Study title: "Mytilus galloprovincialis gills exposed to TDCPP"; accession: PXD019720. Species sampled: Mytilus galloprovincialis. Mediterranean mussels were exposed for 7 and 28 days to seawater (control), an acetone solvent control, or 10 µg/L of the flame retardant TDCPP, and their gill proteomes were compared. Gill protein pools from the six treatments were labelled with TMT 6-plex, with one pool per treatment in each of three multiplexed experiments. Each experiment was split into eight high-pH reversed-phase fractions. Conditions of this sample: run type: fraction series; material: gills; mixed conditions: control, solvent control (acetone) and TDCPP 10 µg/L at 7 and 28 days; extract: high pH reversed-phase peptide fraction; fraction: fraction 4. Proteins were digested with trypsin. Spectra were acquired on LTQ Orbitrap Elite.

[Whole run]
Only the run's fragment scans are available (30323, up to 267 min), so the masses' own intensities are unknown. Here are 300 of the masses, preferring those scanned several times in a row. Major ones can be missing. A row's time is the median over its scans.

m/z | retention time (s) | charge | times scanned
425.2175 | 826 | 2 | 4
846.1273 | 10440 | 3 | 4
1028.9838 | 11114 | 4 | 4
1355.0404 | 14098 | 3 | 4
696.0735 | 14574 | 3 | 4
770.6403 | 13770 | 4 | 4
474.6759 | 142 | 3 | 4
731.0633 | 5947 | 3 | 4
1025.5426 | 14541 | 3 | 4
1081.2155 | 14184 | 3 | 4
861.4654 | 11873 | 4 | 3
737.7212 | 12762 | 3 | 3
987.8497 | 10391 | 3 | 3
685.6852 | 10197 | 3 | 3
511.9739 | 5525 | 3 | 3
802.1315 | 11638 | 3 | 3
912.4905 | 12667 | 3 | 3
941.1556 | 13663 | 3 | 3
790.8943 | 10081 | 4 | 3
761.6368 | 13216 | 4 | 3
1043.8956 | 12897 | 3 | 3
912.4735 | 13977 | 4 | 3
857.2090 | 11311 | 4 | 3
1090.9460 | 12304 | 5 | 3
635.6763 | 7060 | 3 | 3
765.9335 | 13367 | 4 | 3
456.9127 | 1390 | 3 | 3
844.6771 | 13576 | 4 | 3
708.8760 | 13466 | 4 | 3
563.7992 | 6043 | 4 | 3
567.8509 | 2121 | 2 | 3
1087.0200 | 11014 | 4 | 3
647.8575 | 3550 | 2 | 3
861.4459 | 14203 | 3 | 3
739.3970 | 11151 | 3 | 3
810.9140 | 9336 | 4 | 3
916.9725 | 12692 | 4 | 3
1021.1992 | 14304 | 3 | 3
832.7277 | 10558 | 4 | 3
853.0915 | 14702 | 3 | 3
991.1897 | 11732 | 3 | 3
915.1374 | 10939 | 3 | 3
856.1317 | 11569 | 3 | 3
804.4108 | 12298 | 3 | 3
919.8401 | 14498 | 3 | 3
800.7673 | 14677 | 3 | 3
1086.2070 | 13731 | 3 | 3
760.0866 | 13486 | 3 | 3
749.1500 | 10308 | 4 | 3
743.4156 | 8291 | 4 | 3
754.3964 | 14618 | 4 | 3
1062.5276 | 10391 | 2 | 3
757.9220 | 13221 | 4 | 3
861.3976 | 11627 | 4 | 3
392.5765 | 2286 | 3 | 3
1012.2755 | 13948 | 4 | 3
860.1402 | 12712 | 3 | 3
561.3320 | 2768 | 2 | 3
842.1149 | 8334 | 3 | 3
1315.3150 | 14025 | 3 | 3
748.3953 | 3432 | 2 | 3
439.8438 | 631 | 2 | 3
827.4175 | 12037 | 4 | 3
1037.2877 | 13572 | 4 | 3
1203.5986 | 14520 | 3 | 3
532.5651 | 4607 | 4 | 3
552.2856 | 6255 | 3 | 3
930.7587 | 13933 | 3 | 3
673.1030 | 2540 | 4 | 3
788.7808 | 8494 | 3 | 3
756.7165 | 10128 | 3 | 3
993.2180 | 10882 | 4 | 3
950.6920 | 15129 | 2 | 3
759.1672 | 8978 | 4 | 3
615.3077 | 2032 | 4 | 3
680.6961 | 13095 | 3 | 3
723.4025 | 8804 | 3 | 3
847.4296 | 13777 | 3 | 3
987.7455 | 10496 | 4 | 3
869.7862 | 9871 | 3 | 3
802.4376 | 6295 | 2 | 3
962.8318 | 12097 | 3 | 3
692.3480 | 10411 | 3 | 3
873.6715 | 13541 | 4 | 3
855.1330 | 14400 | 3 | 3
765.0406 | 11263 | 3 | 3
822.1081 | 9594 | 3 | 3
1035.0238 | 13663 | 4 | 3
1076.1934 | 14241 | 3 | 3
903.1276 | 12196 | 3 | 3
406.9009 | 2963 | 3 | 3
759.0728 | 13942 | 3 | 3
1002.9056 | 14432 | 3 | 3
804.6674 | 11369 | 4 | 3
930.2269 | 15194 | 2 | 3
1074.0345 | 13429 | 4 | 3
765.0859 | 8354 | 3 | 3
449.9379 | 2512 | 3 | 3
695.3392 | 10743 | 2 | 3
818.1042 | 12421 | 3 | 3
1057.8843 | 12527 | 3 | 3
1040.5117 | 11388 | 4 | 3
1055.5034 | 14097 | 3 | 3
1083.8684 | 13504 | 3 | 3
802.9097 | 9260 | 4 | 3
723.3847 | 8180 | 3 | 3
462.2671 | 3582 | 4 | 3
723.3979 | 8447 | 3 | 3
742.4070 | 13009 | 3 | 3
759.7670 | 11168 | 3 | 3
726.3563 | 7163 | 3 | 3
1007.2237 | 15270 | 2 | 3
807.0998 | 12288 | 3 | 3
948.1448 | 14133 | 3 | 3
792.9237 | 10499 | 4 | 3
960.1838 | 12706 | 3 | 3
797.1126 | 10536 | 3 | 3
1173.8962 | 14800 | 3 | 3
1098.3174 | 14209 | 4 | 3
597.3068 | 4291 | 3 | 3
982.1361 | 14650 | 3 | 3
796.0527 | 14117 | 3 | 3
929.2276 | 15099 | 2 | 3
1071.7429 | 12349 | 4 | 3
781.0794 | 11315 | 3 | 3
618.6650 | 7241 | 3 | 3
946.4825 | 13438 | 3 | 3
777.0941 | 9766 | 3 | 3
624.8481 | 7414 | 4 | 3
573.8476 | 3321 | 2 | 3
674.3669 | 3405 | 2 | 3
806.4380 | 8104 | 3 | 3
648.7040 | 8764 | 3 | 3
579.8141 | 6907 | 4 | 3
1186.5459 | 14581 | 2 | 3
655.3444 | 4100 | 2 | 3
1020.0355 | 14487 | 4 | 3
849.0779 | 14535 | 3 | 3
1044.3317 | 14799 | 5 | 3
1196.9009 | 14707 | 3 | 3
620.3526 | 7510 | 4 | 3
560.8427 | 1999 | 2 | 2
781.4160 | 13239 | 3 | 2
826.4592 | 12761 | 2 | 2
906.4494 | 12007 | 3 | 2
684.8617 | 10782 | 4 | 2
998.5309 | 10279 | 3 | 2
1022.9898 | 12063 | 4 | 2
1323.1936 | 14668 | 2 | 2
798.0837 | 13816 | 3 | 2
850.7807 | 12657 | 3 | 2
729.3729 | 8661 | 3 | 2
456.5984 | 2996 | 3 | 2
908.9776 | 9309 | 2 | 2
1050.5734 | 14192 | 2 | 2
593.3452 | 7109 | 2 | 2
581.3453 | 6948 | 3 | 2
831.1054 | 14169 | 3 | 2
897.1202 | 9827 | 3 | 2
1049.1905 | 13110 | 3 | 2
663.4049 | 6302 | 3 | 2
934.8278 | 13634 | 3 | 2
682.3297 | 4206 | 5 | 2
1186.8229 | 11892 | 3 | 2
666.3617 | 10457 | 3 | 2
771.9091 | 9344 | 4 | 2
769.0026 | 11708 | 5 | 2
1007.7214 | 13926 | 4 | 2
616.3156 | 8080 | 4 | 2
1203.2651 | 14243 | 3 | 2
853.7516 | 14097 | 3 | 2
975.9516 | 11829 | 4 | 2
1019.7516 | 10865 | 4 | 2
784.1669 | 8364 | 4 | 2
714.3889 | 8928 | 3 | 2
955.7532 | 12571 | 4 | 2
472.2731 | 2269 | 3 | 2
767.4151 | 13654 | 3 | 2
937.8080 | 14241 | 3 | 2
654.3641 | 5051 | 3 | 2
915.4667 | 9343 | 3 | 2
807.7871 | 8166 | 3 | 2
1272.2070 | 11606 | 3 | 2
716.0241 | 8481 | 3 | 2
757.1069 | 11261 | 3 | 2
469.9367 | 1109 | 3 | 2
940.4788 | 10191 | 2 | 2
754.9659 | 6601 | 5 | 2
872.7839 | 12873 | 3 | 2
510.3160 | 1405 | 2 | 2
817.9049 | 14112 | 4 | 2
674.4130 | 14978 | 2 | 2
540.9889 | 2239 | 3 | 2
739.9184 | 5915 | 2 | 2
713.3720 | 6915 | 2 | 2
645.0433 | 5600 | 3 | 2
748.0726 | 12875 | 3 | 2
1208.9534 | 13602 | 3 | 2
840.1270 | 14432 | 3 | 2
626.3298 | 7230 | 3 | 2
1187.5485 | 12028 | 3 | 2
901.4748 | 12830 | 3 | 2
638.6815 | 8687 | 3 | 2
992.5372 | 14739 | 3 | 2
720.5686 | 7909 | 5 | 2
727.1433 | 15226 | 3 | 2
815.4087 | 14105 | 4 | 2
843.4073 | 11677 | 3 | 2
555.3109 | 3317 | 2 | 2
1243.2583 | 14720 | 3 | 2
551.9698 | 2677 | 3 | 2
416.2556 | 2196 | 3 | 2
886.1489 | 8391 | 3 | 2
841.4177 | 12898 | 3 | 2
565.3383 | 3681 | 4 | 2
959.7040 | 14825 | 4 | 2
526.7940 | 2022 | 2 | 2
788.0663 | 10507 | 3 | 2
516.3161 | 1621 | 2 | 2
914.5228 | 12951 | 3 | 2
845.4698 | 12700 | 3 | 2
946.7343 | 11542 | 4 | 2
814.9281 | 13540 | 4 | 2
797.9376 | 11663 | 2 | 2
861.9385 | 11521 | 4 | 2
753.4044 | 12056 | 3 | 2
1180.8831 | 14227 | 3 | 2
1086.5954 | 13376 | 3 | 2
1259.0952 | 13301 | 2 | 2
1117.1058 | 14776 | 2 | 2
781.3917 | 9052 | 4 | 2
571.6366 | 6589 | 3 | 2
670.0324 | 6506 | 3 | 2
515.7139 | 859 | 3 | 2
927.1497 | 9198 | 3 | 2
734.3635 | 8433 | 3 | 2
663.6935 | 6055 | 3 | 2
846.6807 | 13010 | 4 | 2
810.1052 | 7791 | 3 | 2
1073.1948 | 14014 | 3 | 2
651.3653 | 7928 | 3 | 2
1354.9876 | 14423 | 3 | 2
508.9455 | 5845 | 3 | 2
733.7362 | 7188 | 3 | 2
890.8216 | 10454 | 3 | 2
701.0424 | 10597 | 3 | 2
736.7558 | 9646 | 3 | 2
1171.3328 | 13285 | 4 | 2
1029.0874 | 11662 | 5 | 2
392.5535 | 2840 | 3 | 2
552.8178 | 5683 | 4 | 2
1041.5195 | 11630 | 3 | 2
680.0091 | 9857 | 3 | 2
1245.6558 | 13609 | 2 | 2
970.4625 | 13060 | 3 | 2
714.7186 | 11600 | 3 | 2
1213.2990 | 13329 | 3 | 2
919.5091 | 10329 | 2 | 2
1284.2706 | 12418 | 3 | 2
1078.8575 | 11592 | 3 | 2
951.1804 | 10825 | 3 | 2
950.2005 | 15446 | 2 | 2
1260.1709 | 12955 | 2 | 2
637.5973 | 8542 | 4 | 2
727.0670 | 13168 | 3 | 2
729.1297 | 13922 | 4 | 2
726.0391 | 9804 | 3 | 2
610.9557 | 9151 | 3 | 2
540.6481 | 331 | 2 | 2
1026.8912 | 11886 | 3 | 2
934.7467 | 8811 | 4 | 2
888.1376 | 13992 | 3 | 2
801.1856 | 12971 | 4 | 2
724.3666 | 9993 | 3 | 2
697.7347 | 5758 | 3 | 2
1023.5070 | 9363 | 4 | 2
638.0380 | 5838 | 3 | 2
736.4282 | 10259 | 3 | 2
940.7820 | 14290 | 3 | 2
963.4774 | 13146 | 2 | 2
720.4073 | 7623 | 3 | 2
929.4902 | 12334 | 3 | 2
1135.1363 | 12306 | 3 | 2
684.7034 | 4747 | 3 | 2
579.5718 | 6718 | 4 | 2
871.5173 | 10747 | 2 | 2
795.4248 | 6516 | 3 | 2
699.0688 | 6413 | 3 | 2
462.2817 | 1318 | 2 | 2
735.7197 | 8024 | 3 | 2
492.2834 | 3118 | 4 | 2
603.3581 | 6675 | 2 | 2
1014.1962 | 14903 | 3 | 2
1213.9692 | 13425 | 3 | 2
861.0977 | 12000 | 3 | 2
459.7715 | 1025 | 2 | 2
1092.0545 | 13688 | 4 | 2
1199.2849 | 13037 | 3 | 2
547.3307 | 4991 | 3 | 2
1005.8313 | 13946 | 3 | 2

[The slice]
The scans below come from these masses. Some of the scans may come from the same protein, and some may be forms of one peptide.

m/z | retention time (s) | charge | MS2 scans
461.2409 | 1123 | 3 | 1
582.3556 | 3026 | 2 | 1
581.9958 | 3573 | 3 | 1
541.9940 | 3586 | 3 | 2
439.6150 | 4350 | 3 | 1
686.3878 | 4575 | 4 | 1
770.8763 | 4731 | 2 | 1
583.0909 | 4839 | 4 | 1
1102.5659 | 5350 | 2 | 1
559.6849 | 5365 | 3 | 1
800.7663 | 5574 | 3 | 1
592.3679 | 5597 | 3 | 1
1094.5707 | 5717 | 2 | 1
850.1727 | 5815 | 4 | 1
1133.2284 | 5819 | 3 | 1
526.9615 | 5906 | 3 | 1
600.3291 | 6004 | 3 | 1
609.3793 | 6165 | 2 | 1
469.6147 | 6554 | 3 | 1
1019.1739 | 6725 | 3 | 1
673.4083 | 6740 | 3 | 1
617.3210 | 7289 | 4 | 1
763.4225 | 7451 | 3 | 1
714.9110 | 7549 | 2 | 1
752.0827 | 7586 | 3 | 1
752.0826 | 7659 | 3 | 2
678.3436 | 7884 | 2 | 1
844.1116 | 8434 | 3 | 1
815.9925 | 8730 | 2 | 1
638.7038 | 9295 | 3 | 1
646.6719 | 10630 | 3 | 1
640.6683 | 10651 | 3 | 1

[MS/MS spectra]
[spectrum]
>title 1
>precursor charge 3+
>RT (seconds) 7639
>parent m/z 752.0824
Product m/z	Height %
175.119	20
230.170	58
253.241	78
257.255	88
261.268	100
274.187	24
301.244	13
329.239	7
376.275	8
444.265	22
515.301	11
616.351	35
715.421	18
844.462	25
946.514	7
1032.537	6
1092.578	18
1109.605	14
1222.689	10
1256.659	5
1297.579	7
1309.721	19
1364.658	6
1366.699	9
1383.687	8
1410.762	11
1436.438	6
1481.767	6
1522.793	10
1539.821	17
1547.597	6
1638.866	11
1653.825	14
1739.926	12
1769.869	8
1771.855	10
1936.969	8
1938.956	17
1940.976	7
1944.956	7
Peak labels: 175.119 (y1), 274.187 (y2), 1109.605 (y7), 1222.689 (y8), 1309.721 (y9), 1410.762 (y10), 1539.821 (y11), 1638.866 (y12), 1739.926 (y13), 329.239 (b1), 444.265 (b2), 515.301 (b3), 616.351 (b4), 715.421 (b5), 844.462 (b6), 1032.537 (b8), 1092.578 (y7-NH3), 1522.793 (y11-NH3), 301.244 (a1), 230.170 (whole tag)
Peptide call: (tmt)-VDATVETSLGEK(tmt)YEVR - 0.99
Source protein: Protein disulfide-isomerase (MGAL_10B011470, A0A8B6EJ02)

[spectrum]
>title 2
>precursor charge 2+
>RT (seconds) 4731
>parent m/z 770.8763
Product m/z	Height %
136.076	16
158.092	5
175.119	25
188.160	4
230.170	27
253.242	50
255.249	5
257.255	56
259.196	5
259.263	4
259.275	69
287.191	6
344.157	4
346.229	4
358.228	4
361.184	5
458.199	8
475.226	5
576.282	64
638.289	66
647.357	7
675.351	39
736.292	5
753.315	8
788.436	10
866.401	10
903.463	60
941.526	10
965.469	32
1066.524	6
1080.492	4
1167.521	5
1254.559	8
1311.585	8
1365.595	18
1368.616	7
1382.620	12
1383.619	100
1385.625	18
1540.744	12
Peak labels: 175.119 (y1), 361.184 (y3), 475.226 (y4), 638.289 (y5), 753.315 (y6), 866.401 (y7), 965.469 (y8), 1080.492 (y9), 1167.521 (y10), 1254.559 (y11), 287.191 (b1), 576.282 (b4), 675.351 (b5), 788.436 (b6), 903.463 (b7), 1066.524 (b8), 158.092 (y1-NH3), 344.157 (y3-NH3), 458.199 (y4-NH3), 736.292 (y6-NH3), 259.196 (a1), 346.229 (a2), 647.357 (a5), 1540.744 (parent), 136.076 (imm(Y)), 230.170 (whole tag)
Peptide call: (tmt)-GSSDVIDYNGER - 0.99
Source protein: Protein disulfide-isomerase (MGAL_10B011470, A0A8B6EJ02)

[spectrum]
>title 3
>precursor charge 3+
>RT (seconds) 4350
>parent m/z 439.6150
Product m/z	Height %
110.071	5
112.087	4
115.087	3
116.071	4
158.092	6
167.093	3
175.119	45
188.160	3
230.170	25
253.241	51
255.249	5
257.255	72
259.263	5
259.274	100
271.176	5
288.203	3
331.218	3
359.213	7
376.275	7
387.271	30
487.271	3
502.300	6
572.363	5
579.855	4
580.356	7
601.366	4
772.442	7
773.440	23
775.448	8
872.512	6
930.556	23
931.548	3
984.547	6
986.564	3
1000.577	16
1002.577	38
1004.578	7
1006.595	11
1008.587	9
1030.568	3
Peak labels: 175.119 (y1), 288.203 (y2), 387.271 (y3), 502.300 (y4), 601.366 (y5), 359.213 (b1), 158.092 (y1-NH3), 271.176 (y2-NH3), 331.218 (a1), 572.363 (internal-K(tmt)VD), 112.087 (imm(R-NH3)), 230.170 (whole tag)
Peptide call: (tmt)-EK(tmt)VDVLR - 0.99
Source protein: Cystathionine beta-synthase (MGAL_10B066050, A0A8B6FZ20)

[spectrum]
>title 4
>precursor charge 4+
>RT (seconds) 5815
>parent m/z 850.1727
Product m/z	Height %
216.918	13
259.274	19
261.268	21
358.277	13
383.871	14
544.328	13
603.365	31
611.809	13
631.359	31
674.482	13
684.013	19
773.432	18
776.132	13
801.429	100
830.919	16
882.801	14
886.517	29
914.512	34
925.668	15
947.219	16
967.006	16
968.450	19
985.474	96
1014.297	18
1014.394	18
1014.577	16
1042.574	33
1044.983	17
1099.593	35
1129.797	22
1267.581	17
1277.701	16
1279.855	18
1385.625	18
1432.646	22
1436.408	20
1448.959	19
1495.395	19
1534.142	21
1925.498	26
Peak labels: 985.474 (y9), 1044.983 (y21^2), 544.328 (b4), 631.359 (b5), 801.429 (b7), 914.512 (b8), 1042.574 (b9), 1099.593 (b10), 968.450 (y9-NH3), 603.365 (a5), 773.432 (a7), 886.517 (a8), 1014.577 (a9)
Peptide call: (tmt)-GISGSP(ox)GLQGPP(ox)GPQGPNGPLGNDGPQGERGER - 0.35
Source protein: Collagen, type I, alpha (MGAL_10B045976, A0A8B6F890), if the peptide is right

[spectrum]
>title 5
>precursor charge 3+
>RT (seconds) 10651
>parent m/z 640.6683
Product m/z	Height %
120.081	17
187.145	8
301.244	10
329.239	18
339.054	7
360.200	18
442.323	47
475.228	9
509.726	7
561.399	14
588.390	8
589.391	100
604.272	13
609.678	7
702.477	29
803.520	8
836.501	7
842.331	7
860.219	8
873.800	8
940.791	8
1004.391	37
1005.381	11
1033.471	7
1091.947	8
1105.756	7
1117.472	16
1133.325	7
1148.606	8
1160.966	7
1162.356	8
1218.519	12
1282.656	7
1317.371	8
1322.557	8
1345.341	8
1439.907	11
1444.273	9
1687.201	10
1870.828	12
Peak labels: 360.200 (y3), 475.228 (y4), 604.272 (y5), 1004.391 (y9), 1117.472 (y10), 1218.519 (y11), 329.239 (b1), 442.323 (b2), 589.391 (b3), 702.477 (b4), 803.520 (b5), 301.244 (a1), 561.399 (a3), 120.081 (imm(F))
Peptide call: (tmt)-VLFITLDTS(-h2o)DEDNAR - 0.50 / (tmt)-VLFITLDT(-h2o)SDEDNAR - 0.20 / (tmt)-VLFITLD(-h2o)TSDEDNAR - 0.10 / (tmt)-VLFITLDTSD(-h2o)EDNAR - 0.10
Too few site-determining ions to place the modification firmly.
Source protein: Protein disulfide-isomerase (MGAL_10B011470, A0A8B6EJ02)

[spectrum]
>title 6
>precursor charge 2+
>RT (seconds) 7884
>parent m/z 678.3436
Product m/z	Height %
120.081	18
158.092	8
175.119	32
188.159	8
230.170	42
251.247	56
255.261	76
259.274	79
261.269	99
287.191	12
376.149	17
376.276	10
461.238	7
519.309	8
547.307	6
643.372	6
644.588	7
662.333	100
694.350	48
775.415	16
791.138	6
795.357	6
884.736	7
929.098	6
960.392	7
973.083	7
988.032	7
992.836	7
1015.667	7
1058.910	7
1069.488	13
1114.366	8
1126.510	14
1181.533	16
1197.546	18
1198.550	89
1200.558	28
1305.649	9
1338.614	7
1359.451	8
Peak labels: 175.119 (y1), 694.350 (y6), 1069.488 (y9), 287.191 (b1), 547.307 (b3), 662.333 (b4), 775.415 (b5), 158.092 (y1-NH3), 519.309 (a3), 376.149 (internal-PYD), 120.081 (imm(F)), 230.170 (whole tag)
Peptide call: (tmt)-GPYDLFSGDR - 0.98
Source protein: Uncharacterized protein (MGAL_10B088631, A0A8B6DYA7)

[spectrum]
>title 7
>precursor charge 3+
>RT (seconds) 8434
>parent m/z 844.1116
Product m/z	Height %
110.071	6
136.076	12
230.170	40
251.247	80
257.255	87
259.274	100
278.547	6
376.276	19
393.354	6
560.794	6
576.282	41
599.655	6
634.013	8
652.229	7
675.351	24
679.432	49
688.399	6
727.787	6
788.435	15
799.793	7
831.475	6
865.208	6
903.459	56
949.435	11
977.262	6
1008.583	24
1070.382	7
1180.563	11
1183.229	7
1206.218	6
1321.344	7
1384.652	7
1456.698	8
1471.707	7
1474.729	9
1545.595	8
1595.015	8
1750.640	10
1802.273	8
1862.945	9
Relative to scan 2, the neutral mass is about 989.57 Da heavier. Recurring here: scan 2's b4, b5, b6 and b7.
Peak labels: 376.276 (y1), 679.432 (y4), 1008.583 (y7), 576.282 (b4), 675.351 (b5), 788.435 (b6), 903.459 (b7), 1180.563 (b9), 136.076 (imm(Y)), 230.170 (whole tag)
Peptide call: (tmt)-GSSDVIDYNGERTLDGFVK(tmt) - 0.90
Source protein: Protein disulfide-isomerase (MGAL_10B011470, A0A8B6EJ02)

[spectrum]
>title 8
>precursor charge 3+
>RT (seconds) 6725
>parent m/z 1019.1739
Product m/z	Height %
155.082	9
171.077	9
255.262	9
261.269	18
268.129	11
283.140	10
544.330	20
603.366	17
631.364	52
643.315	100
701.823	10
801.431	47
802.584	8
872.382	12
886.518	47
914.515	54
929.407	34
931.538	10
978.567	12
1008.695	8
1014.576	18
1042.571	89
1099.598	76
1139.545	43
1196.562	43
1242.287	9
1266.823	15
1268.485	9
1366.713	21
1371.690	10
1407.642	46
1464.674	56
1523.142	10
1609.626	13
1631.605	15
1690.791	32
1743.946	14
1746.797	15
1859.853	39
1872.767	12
Peak labels: 643.315 (y6), 872.382 (y8), 929.407 (y9), 1139.545 (y11), 1196.562 (y12), 1407.642 (y14), 1464.674 (y15), 1746.797 (y18), 1859.853 (y19), 544.330 (b4), 631.364 (b5), 801.431 (b7), 914.515 (b8), 1042.571 (b9), 1099.598 (b10), 1366.713 (b13), 603.366 (a5), 886.518 (a8), 1014.576 (a9), 155.082 (internal-GP), 171.077 (internal-P(ox)G), 268.129 (internal-GPP(ox)), 283.140 (internal-QGP)
Peptide call: (tmt)-GISGSP(ox)GLQGPP(ox)GPQGPNGPLGNDGPQGER - 0.70
Source protein: Collagen, type I, alpha (MGAL_10B045976, A0A8B6F890), if the peptide is right

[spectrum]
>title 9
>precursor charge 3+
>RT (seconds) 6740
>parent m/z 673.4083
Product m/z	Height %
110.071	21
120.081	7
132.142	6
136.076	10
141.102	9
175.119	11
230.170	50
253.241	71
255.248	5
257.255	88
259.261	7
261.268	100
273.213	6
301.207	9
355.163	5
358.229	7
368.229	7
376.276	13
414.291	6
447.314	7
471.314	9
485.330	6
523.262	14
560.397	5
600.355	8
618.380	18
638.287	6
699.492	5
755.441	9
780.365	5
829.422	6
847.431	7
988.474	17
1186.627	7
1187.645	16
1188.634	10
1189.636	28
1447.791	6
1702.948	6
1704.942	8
Peak labels: 376.276 (y1), 447.314 (y2), 560.397 (y3), 301.207 (b1), 414.291 (b2), 485.330 (b3), 600.355 (b4), 988.474 (b8), 273.213 (a1), 230.170 (whole tag)
Peptide call: (tmt)-ALADEGSDIK(tmt)LAK(tmt) - 0.90
Source protein: Protein disulfide-isomerase (MGAL_10B011470, A0A8B6EJ02)

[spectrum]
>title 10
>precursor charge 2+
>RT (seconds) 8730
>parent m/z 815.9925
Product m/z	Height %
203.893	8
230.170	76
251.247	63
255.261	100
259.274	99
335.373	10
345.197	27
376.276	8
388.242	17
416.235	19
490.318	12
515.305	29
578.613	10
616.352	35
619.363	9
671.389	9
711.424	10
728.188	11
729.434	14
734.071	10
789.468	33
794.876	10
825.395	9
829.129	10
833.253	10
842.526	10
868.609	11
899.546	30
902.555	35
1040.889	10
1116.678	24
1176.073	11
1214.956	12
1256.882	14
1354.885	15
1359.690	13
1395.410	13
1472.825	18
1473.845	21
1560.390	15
Peak labels: 376.276 (y1), 490.318 (y2), 619.363 (y3), 789.468 (y5), 902.555 (y6), 1116.678 (y8), 345.197 (b1), 416.235 (b2), 515.305 (b3), 616.352 (b4), 729.434 (b5), 842.526 (b6), 899.546 (b7), 711.424 (b5-H2O), 388.242 (a2), 230.170 (whole tag)
Peptide call: (tmt)-DAVTIIGLENK(tmt) - 0.99
Source protein: Sushi domain-containing protein (MGAL_10B008745, A0A8B6FV33)

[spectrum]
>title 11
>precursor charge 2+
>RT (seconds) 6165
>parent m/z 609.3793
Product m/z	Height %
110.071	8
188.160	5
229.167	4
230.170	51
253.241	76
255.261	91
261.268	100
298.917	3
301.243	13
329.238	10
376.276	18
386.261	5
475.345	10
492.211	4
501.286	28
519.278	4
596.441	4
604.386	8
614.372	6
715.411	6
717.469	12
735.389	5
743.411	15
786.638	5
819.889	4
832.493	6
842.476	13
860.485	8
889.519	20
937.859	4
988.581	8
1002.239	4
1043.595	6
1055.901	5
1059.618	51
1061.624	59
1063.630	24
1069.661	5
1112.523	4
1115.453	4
Peak labels: 376.276 (y1), 475.345 (y2), 604.386 (y3), 717.469 (y4), 832.493 (y5), 889.519 (y6), 329.238 (b1), 386.261 (b2), 501.286 (b3), 614.372 (b4), 743.411 (b5), 842.476 (b6), 301.243 (a1), 230.170 (whole tag)
Peptide call: (tmt)-VGDIEVK(tmt) - 0.99
Source protein: Actin-related protein 2 (MGAL_10B061565, A0A8B6EGI0)

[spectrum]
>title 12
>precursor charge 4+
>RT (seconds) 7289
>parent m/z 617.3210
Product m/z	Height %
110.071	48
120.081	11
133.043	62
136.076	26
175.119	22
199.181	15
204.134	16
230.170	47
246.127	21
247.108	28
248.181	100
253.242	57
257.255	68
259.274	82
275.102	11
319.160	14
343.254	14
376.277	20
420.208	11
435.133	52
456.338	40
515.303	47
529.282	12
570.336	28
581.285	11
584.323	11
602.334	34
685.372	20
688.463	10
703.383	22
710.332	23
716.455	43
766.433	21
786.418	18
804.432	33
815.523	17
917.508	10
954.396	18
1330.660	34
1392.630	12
Peak labels: 175.119 (y1), 581.285 (y4), 710.332 (y5), 954.396 (y7), 515.303 (b3), 602.334 (b4), 703.383 (b5), 804.432 (b6), 917.508 (b7), 584.323 (b4-H2O), 685.372 (b5-H2O), 786.418 (b6-H2O), 110.071 (imm(H)), 120.081 (imm(F)), 133.043 (imm(C(cam))), 230.170 (whole tag)
Peptide call: (tmt)-GLDSTTLTHK(tmt)EDEVFC(cam)R - 0.98
Source protein: LIM zinc-binding domain-containing protein (MGAL_10B044147, A0A8B6CNC8)

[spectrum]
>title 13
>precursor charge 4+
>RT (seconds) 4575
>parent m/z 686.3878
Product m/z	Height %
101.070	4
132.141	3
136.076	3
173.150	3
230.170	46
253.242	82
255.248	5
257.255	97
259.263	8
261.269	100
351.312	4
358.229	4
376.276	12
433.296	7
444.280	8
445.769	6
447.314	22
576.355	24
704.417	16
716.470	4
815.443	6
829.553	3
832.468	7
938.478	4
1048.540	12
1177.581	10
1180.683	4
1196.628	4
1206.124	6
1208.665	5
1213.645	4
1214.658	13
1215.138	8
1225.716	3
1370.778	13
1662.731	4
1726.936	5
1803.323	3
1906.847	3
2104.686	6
Peak labels: none
Peptide call: unidentified

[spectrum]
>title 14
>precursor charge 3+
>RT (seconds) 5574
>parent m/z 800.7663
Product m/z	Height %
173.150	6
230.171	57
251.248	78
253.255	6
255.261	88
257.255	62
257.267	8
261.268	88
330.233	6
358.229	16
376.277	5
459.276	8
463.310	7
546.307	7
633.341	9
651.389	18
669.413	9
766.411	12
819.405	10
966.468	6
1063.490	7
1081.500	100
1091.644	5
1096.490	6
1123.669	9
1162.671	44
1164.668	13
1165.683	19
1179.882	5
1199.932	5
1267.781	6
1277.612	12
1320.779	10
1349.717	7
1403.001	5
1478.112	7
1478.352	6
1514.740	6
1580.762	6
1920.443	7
Peak labels: 376.277 (y1), 463.310 (y2), 651.389 (y4), 766.411 (y5), 1123.669 (y6), 358.229 (b1), 459.276 (b2), 546.307 (b3), 633.341 (b4), 819.405 (b6), 966.468 (b7), 1081.500 (b8), 1277.612 (b10), 1063.490 (b8-H2O), 330.233 (a1), 669.413 (internal-DPVK(tmt)), 230.171 (whole tag)
Peptide call: (tmt)-QTSSGEFDPVK(tmt)DSTSK(tmt) - 0.99
Source protein: Uncharacterized protein (AM593_03972, A0A3L5TTJ0)

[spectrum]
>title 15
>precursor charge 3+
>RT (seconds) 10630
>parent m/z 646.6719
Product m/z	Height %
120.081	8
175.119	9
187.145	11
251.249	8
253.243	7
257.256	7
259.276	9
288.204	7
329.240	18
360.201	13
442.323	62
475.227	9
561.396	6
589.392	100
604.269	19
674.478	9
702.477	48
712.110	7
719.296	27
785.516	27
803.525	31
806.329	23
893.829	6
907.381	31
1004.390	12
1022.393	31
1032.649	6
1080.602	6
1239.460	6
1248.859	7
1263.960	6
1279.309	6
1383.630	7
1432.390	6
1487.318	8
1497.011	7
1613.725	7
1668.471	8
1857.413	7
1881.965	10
Peak labels: 175.119 (y1), 360.201 (y3), 475.227 (y4), 604.269 (y5), 719.296 (y6), 806.329 (y7), 907.381 (y8), 329.240 (b1), 442.323 (b2), 589.392 (b3), 702.477 (b4), 803.525 (b5), 1004.390 (y9-H2O), 785.516 (b5-H2O), 561.396 (a3), 674.478 (a4), 120.081 (imm(F))
Peptide call: (tmt)-VLFITLDTSDEDNAR - 0.99
Source protein: Protein disulfide-isomerase (MGAL_10B011470, A0A8B6EJ02)

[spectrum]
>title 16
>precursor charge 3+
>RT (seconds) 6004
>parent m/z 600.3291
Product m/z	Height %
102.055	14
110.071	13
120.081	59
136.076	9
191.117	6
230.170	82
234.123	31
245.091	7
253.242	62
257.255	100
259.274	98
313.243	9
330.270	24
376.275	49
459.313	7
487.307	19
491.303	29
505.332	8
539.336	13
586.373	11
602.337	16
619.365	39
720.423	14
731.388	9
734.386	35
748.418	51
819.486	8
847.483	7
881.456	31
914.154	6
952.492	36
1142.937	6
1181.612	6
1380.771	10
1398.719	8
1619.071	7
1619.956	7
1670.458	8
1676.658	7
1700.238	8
Peak labels: 376.275 (y1), 491.303 (y2), 734.386 (y4), 881.456 (y5), 952.492 (y6), 748.418 (b4), 847.483 (b5), 602.337 (y3-NH3), 245.091 (b2-NH3), 731.388 (b4-NH3), 234.123 (a2), 720.423 (a4), 819.486 (a5), 459.313 (internal-K(tmt)E-CO), 487.307 (internal-K(tmt)E), 505.332 (internal-FK(tmt)), 586.373 (internal-K(tmt)EV), 102.055 (imm(E)), 120.081 (imm(F)), 230.170 (whole tag)
Peptide call: NFK(tmt)EVAFDQDK(tmt) - 0.99
Source protein: Protein disulfide-isomerase (MGAL_10B011470, A0A8B6EJ02)

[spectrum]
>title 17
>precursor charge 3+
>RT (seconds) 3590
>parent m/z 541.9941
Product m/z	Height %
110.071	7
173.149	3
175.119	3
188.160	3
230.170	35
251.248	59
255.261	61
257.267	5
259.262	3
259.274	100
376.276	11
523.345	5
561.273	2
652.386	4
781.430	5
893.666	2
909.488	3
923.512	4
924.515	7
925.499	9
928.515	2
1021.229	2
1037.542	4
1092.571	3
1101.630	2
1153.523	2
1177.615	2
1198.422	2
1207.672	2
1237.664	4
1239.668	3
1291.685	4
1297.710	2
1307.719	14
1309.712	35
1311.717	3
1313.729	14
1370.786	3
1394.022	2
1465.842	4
Peak labels: 376.276 (y1), 523.345 (y2), 652.386 (y3), 781.430 (y4), 909.488 (y5), 1037.542 (y6), 1101.630 (b5), 230.170 (whole tag)
Peptide call: (tmt)-K(tmt)QQEEFK(tmt) - 0.90
Source protein: Ubiquitin-like modifier-activating enzyme 5 (MGAL_10B085169, A0A8B6ER19)

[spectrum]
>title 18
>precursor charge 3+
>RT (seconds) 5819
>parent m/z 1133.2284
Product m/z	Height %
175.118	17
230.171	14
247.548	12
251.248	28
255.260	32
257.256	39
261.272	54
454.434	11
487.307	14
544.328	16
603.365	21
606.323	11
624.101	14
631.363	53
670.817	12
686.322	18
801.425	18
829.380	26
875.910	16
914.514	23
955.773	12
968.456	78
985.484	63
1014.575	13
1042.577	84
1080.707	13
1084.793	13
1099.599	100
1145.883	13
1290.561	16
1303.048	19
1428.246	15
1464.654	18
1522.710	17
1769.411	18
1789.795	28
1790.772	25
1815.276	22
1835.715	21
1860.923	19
Peak labels: 175.118 (y1), 985.484 (y9), 487.307 (b3), 544.328 (b4), 631.363 (b5), 801.425 (b7), 914.514 (b8), 1042.577 (b9), 1099.599 (b10), 686.322 (y6-NH3), 968.456 (y9-NH3), 1464.654 (y14-NH3), 1789.795 (y18-NH3), 603.365 (a5), 1014.575 (a9), 230.171 (whole tag)
Peptide call: (tmt)-GISGSP(ox)GLQGPP(ox)GPQGPNGPLGNDGPQGERGER - 0.30
Source protein: Collagen, type I, alpha (MGAL_10B045976, A0A8B6F890), if the peptide is right

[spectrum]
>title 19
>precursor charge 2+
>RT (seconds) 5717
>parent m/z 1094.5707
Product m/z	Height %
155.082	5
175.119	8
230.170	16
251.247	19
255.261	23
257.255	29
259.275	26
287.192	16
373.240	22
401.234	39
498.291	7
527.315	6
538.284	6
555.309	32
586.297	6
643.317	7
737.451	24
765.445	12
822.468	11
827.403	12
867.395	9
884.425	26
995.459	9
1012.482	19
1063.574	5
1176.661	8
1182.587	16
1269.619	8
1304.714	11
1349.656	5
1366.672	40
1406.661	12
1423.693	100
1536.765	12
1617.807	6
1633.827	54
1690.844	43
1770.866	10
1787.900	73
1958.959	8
Peak labels: 175.119 (y1), 586.297 (y5), 643.317 (y6), 827.403 (y8), 884.425 (y9), 1012.482 (y10), 1182.587 (y12), 1269.619 (y13), 1366.672 (y14), 1423.693 (y15), 1536.765 (y16), 1633.827 (y17), 1690.844 (y18), 1787.900 (y19), 287.192 (b1), 401.234 (b2), 498.291 (b3), 555.309 (b4), 765.445 (b6), 822.468 (b7), 1063.574 (b10), 1176.661 (b11), 1304.714 (b12), 867.395 (y9-NH3), 995.459 (y10-NH3), 1349.656 (y14-NH3), 1406.661 (y15-NH3), 1770.866 (y19-NH3), 538.284 (b4-NH3), 373.240 (a2), 527.315 (a4), 737.451 (a6), 155.082 (internal-PG), 230.170 (whole tag)
Peptide call: (tmt)-GNPGPIGPSGIQGPSGPQGER - 0.99
Source protein: Collagen, type I, alpha (MGAL_10B045976, A0A8B6F890)

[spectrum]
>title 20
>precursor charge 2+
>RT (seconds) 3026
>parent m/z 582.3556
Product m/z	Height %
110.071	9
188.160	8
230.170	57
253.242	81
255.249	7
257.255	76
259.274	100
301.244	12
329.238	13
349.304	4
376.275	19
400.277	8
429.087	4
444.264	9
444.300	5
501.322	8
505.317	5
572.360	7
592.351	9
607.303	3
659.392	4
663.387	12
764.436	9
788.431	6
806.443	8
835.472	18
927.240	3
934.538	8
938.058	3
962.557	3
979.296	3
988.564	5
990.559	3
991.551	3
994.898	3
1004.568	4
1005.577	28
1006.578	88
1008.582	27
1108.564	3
Peak labels: 376.275 (y1), 505.317 (y2), 592.351 (y3), 663.387 (y4), 764.436 (y5), 835.472 (y6), 329.238 (b1), 400.277 (b2), 501.322 (b3), 572.360 (b4), 659.392 (b5), 788.431 (b6), 301.244 (a1), 230.170 (whole tag)
Peptide call: (tmt)-VATASEK(tmt) - 0.99
Source protein: Autophagy-related protein 18 (MGAL_10B033272, A0A8B6CE40)

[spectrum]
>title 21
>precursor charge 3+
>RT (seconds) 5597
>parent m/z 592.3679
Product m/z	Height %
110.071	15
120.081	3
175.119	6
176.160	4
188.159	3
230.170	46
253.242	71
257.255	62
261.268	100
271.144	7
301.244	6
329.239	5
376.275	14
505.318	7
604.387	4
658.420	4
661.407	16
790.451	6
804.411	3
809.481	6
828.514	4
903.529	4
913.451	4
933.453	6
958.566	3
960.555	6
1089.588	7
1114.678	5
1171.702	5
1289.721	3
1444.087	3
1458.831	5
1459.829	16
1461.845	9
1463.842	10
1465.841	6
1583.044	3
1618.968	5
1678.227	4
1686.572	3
Peak labels: 376.275 (y1), 505.318 (y2), 604.387 (y3), 661.407 (y4), 790.451 (y5), 903.529 (y6), 960.555 (y7), 1089.588 (y8), 329.239 (b1), 1114.678 (b6), 1171.702 (b7), 301.244 (a1), 230.170 (whole tag)
Peptide call: (tmt)-VK(tmt)EGLEGVEK(tmt) - 0.99
Source protein: Dynein axonemal assembly factor 5 TPR repeats domain-containing protein (MGAL_10B021926, A0A8B6HS34)

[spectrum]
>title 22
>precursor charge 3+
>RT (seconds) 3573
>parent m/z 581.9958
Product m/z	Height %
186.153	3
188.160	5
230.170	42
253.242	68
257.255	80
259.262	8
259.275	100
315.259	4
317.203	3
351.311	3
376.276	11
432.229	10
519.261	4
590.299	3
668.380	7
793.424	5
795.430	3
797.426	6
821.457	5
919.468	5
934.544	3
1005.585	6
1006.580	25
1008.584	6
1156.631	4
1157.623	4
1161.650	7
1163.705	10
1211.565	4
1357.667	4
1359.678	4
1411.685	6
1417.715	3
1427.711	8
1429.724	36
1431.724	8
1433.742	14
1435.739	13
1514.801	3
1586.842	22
Peak labels: 376.276 (y1), 668.380 (y3), 797.426 (y4), 317.203 (b1), 432.229 (b2), 519.261 (b3), 590.299 (b4), 230.170 (whole tag)
Peptide call: (tmt)-SDSAK(tmt)EYEK(tmt) - 0.90
Source protein: Protein disulfide-isomerase (MGAL_10B011470, A0A8B6EJ02)

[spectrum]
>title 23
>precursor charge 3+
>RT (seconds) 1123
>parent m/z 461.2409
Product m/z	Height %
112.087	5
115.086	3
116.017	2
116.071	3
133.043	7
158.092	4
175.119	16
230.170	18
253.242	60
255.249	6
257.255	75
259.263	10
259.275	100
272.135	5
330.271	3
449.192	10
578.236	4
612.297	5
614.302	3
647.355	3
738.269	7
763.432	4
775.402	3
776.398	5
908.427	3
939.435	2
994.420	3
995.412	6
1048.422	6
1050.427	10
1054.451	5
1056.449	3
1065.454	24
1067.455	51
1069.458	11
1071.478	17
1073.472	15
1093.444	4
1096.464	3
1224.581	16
Peak labels: 175.119 (y1), 449.192 (y3), 578.236 (y4), 738.269 (y5), 158.092 (y1-NH3), 272.135 (y2-NH3), 112.087 (imm(R-NH3)), 133.043 (imm(C(cam))), 230.170 (whole tag)
Peptide call: (tmt)-GK(tmt)C(cam)EC(cam)NR - 0.90
Source protein: Integrin beta 1 (MGAL_10B081849, A0A8B6EMG5)

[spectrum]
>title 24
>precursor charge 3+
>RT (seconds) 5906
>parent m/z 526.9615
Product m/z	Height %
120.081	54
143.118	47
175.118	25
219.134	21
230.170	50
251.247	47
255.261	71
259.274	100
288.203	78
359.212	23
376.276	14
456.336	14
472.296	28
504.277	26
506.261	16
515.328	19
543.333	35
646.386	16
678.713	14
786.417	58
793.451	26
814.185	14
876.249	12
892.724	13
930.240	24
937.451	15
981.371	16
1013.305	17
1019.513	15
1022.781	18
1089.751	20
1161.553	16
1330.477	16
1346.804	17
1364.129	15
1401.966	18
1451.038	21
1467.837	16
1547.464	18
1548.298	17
Peak labels: none
Peptide call: unidentified

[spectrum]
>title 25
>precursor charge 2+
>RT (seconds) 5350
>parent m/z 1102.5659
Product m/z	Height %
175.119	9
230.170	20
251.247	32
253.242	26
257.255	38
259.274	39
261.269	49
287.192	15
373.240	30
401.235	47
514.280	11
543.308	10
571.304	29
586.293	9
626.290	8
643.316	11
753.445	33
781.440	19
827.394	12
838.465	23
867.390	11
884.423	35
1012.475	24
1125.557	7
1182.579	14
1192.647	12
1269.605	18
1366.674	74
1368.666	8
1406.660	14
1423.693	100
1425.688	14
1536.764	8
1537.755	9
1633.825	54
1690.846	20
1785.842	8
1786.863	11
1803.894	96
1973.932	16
Relative to scan 19, this peptide measures about 15.99 Da heavier. Recurring here: that scan's y10, y12, y13, y14, y15, y16, y17 and y18. Moved by the same mass: that scan's b3 to 514.280, b4 to 571.304, b6 to 781.440, b7 to 838.465, b11 to 1192.647.
Peak labels: 175.119 (y1), 586.293 (y5), 643.316 (y6), 827.394 (y8), 884.423 (y9), 1012.475 (y10), 1125.557 (y11), 1182.579 (y12), 1269.605 (y13), 1366.674 (y14), 1423.693 (y15), 1536.764 (y16), 1633.825 (y17), 1690.846 (y18), 1803.894 (y19), 287.192 (b1), 401.235 (b2), 514.280 (b3), 571.304 (b4), 781.440 (b6), 838.465 (b7), 1192.647 (b11), 626.290 (y6-NH3), 867.390 (y9-NH3), 1406.660 (y15-NH3), 1786.863 (y19-NH3), 373.240 (a2), 543.308 (a4), 753.445 (a6), 230.170 (whole tag), 1537.755 (y16 M+1)
Peptide call: (tmt)-GNP(ox)GPIGPSGIQGPSGPQGER - 0.90
Source protein: Collagen, type I, alpha (MGAL_10B045976, A0A8B6F890)

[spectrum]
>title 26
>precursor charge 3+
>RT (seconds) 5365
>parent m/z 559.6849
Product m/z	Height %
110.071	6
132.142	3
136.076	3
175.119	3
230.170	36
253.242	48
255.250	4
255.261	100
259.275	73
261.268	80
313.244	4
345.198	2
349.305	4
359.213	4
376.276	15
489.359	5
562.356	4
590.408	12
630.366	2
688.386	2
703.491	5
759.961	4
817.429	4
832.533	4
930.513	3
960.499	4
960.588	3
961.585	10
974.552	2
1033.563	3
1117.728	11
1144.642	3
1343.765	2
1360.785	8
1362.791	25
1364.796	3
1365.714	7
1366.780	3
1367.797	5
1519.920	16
Peak labels: 376.276 (y1), 489.359 (y2), 590.408 (y3), 703.491 (y4), 832.533 (y5), 961.585 (y6), 359.213 (b1), 974.552 (b4), 230.170 (whole tag)
Peptide call: (tmt)-EK(tmt)EEITLK(tmt) - 0.90
Source protein: Translocation protein SEC63 (MGAL_10B074798, A0A8B6FRU4)

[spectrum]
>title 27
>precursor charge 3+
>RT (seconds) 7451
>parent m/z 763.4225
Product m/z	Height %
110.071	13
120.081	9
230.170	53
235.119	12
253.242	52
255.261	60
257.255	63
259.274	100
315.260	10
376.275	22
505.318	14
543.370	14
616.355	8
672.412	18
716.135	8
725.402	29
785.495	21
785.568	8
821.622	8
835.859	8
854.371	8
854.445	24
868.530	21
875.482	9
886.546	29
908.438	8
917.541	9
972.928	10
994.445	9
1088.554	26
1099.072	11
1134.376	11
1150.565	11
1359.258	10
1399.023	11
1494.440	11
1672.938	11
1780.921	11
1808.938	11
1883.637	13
Peak labels: 376.275 (y1), 505.318 (y2), 725.402 (y4), 854.445 (y5), 1088.554 (y7), 543.370 (b3), 672.412 (b4), 785.495 (b5), 886.546 (b6), 868.530 (b6-H2O), 315.260 (a1), 110.071 (imm(H)), 230.170 (whole tag)
Peptide call: (tmt)-LVTELTVNTPHEGYEK(tmt) - 0.99
Source protein: VWFD domain-containing protein (MGAL_10B092382A, A0A8B6HNF8)

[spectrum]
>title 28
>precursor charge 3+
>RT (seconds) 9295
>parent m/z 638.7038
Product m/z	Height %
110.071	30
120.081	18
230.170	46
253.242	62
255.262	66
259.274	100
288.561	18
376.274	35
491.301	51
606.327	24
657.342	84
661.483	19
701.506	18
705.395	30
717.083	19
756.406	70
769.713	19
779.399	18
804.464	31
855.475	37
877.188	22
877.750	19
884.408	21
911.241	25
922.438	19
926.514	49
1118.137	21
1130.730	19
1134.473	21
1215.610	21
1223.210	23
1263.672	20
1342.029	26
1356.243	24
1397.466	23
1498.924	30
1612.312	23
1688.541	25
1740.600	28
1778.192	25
Peak labels: 376.274 (y1), 491.301 (y2), 606.327 (y3), 705.395 (y4), 804.464 (y5), 657.342 (b4), 756.406 (b5), 855.475 (b6), 926.514 (b7), 230.170 (whole tag)
Peptide call: (tmt)-SPQDVVAIAVVDDK(tmt) - 0.99
Source protein: Fibropellin-1 (MGAL_10B054066, A0A8B6ETV1)

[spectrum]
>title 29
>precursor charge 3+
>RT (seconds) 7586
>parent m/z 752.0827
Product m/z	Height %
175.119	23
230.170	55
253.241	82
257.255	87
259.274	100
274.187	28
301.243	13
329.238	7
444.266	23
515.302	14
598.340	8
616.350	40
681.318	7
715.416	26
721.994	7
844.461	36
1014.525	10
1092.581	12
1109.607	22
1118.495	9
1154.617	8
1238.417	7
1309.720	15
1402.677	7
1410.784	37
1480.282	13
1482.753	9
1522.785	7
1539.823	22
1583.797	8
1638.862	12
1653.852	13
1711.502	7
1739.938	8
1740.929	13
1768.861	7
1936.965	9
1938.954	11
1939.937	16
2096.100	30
Same precursor as scan 1. The peaks in common include that scan's b6, y1, y2, y7, y9, y10, y11 and y13.
Peak labels: 175.119 (y1), 274.187 (y2), 1109.607 (y7), 1309.720 (y9), 1410.784 (y10), 1539.823 (y11), 1739.938 (y13), 329.238 (b1), 444.266 (b2), 515.302 (b3), 616.350 (b4), 715.416 (b5), 844.461 (b6), 1092.581 (y7-NH3), 1522.785 (y11-NH3), 598.340 (b4-H2O), 1014.525 (b8-H2O), 301.243 (a1), 230.170 (whole tag), 1740.929 (y13 M+1)
Peptide call: (tmt)-VDATVETSLGEK(tmt)YEVR - 0.99
Source protein: Protein disulfide-isomerase (MGAL_10B011470, A0A8B6EJ02)

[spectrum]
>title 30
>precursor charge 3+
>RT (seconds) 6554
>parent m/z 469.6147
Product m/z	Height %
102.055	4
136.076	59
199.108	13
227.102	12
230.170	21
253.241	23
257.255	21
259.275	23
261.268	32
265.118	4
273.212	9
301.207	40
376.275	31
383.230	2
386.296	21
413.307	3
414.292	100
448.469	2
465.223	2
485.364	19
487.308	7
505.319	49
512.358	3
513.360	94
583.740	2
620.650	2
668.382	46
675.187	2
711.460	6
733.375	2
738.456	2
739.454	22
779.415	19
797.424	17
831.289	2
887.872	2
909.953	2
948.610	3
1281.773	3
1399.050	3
Peak labels: 376.275 (y1), 505.319 (y2), 668.382 (y3), 797.424 (y4), 301.207 (b1), 414.292 (b2), 513.360 (b3), 739.454 (b5), 487.308 (y2-H2O), 779.415 (y4-H2O), 273.212 (a1), 386.296 (a2), 485.364 (a3), 711.460 (a5), 199.108 (internal-PE-CO), 227.102 (internal-PE), 102.055 (imm(E)), 136.076 (imm(Y)), 230.170 (whole tag)
Peptide call: (tmt)-ALVPEYEK(tmt) - 0.99
Source protein: Protein disulfide-isomerase (MGAL_10B011470, A0A8B6EJ02)

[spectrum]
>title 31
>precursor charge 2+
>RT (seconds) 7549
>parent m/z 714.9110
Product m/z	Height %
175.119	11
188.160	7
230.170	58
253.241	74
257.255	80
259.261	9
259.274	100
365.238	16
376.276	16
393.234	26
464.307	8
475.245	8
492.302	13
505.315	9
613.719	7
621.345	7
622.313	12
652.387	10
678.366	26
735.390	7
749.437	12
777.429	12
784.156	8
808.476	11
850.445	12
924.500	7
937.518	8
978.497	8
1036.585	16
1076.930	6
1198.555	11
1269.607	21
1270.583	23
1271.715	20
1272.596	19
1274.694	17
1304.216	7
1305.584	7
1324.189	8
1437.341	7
Peak labels: 376.276 (y1), 505.315 (y2), 652.387 (y3), 808.476 (y5), 937.518 (y6), 1036.585 (y7), 393.234 (b1), 492.302 (b2), 621.345 (b3), 678.366 (b4), 777.429 (b5), 924.500 (b6), 365.238 (a1), 464.307 (a2), 749.437 (a5), 230.170 (whole tag)
Peptide call: (tmt)-YVEGVFEK(tmt) - 0.99
Source protein: mitogen-activated protein kinase kinase (MGAL_10B034566, A0A0C5PIY5)

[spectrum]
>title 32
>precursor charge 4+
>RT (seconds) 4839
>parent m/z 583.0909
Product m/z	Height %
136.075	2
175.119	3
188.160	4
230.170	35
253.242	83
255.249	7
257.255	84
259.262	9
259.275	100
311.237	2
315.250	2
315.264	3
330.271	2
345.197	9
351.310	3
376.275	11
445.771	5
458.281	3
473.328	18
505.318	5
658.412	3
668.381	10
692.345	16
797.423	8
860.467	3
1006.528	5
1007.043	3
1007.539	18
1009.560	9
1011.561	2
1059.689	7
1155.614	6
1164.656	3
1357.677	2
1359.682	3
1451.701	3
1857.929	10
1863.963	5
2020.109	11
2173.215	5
Against scan 22, this peptide measures about 585.37 Da heavier. Recurring here: that scan's y1, y3 and y4.
Peak labels: 376.275 (y1), 505.318 (y2), 668.381 (y3), 797.423 (y4), 345.197 (b1), 458.281 (b2), 136.075 (imm(Y)), 230.170 (whole tag)
Peptide call: (tmt)-DLK(tmt)SDSAK(tmt)EYEK(tmt) - 0.90
Source protein: Protein disulfide-isomerase (MGAL_10B011470, A0A8B6EJ02)

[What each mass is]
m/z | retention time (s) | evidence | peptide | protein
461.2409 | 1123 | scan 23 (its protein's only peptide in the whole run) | (tmt)-GK(tmt)C(cam)EC(cam)NR | Integrin beta 1 (A0A8B6EMG5) (rests on one peptide)
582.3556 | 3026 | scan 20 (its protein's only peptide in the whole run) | (tmt)-VATASEK(tmt) | Autophagy-related protein 18 (A0A8B6CE40) (rests on one peptide)
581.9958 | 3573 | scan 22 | (tmt)-SDSAK(tmt)EYEK(tmt) | Protein disulfide-isomerase (A0A8B6EJ02)
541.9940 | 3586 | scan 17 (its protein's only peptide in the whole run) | (tmt)-K(tmt)QQEEFK(tmt) | Ubiquitin-like modifier-activating enzyme 5 (A0A8B6ER19) (rests on one peptide)
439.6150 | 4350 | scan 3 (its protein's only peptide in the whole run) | (tmt)-EK(tmt)VDVLR | Cystathionine beta-synthase (A0A8B6FZ20) (rests on one peptide)
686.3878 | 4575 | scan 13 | unknown | -
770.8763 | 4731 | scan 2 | (tmt)-GSSDVIDYNGER | Protein disulfide-isomerase (A0A8B6EJ02)
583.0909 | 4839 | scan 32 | (tmt)-DLK(tmt)SDSAK(tmt)EYEK(tmt) | Protein disulfide-isomerase (A0A8B6EJ02)
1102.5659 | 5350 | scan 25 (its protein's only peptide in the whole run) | (tmt)-GNP(ox)GPIGPSGIQGPSGPQGER | Collagen, type I, alpha (A0A8B6F890) (rests on one peptide)
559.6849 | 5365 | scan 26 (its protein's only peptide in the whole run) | (tmt)-EK(tmt)EEITLK(tmt) | Translocation protein SEC63 (A0A8B6FRU4) (rests on one peptide)
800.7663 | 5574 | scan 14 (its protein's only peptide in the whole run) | (tmt)-QTSSGEFDPVK(tmt)DSTSK(tmt) | Uncharacterized protein (A0A3L5TTJ0) (rests on one peptide)
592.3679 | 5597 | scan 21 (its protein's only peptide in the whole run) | (tmt)-VK(tmt)EGLEGVEK(tmt) | Dynein axonemal assembly factor 5 TPR repeats domain-containing protein (A0A8B6HS34) (rests on one peptide)
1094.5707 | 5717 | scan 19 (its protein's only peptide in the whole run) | (tmt)-GNPGPIGPSGIQGPSGPQGER | Collagen, type I, alpha (A0A8B6F890) (rests on one peptide)
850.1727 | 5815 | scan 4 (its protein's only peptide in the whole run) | (tmt)-GISGSP(ox)GLQGPP(ox)GPQGPNGPLGNDGPQGERGER (only a guess) | Collagen, type I, alpha (A0A8B6F890), if the peptide is right (rests on one peptide)
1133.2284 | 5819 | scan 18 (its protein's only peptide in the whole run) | (tmt)-GISGSP(ox)GLQGPP(ox)GPQGPNGPLGNDGPQGERGER (only a guess) | Collagen, type I, alpha (A0A8B6F890), if the peptide is right (rests on one peptide)
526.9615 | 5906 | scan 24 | unknown | -
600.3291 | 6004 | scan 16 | NFK(tmt)EVAFDQDK(tmt) | Protein disulfide-isomerase (A0A8B6EJ02)
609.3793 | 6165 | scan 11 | (tmt)-VGDIEVK(tmt) | Actin-related protein 2 (A0A8B6EGI0)
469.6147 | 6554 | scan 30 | (tmt)-ALVPEYEK(tmt) | Protein disulfide-isomerase (A0A8B6EJ02)
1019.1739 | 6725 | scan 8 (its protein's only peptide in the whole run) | (tmt)-GISGSP(ox)GLQGPP(ox)GPQGPNGPLGNDGPQGER (uncertain) | Collagen, type I, alpha (A0A8B6F890), if the peptide is right (rests on one peptide)
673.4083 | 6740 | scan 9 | (tmt)-ALADEGSDIK(tmt)LAK(tmt) | Protein disulfide-isomerase (A0A8B6EJ02)
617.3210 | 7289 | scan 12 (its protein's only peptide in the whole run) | (tmt)-GLDSTTLTHK(tmt)EDEVFC(cam)R | LIM zinc-binding domain-containing protein (A0A8B6CNC8) (rests on one peptide)
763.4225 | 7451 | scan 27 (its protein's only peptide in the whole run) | (tmt)-LVTELTVNTPHEGYEK(tmt) | VWFD domain-containing protein (A0A8B6HNF8) (rests on one peptide)
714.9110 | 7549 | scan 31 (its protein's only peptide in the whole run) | (tmt)-YVEGVFEK(tmt) | mitogen-activated protein kinase kinase (A0A0C5PIY5) (rests on one peptide)
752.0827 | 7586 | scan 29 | (tmt)-VDATVETSLGEK(tmt)YEVR | Protein disulfide-isomerase (A0A8B6EJ02)
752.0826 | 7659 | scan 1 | (tmt)-VDATVETSLGEK(tmt)YEVR | Protein disulfide-isomerase (A0A8B6EJ02)
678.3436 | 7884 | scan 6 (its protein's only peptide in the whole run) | (tmt)-GPYDLFSGDR | Uncharacterized protein (A0A8B6DYA7) (rests on one peptide)
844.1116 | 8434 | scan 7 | (tmt)-GSSDVIDYNGERTLDGFVK(tmt) | Protein disulfide-isomerase (A0A8B6EJ02)
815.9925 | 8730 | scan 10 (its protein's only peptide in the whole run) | (tmt)-DAVTIIGLENK(tmt) | Sushi domain-containing protein (A0A8B6FV33) (rests on one peptide)
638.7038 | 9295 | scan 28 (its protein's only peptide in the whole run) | (tmt)-SPQDVVAIAVVDDK(tmt) | Fibropellin-1 (A0A8B6ETV1) (rests on one peptide)
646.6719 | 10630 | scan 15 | (tmt)-VLFITLDTSDEDNAR | Protein disulfide-isomerase (A0A8B6EJ02)
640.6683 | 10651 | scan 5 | (tmt)-VLFITLDTS(-h2o)DEDNAR (site uncertain) | Protein disulfide-isomerase (A0A8B6EJ02)

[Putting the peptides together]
- Scans 1, 2, 5, 7, 9, 15, 16, 22, 29, 30 and 32: 9 peptides of Protein disulfide-isomerase (MGAL_10B011470, A0A8B6EJ02). These scans cover residues 57-64, 68-96, 159-170, 282-296, 372-382 and 445-463 of its 497 residues.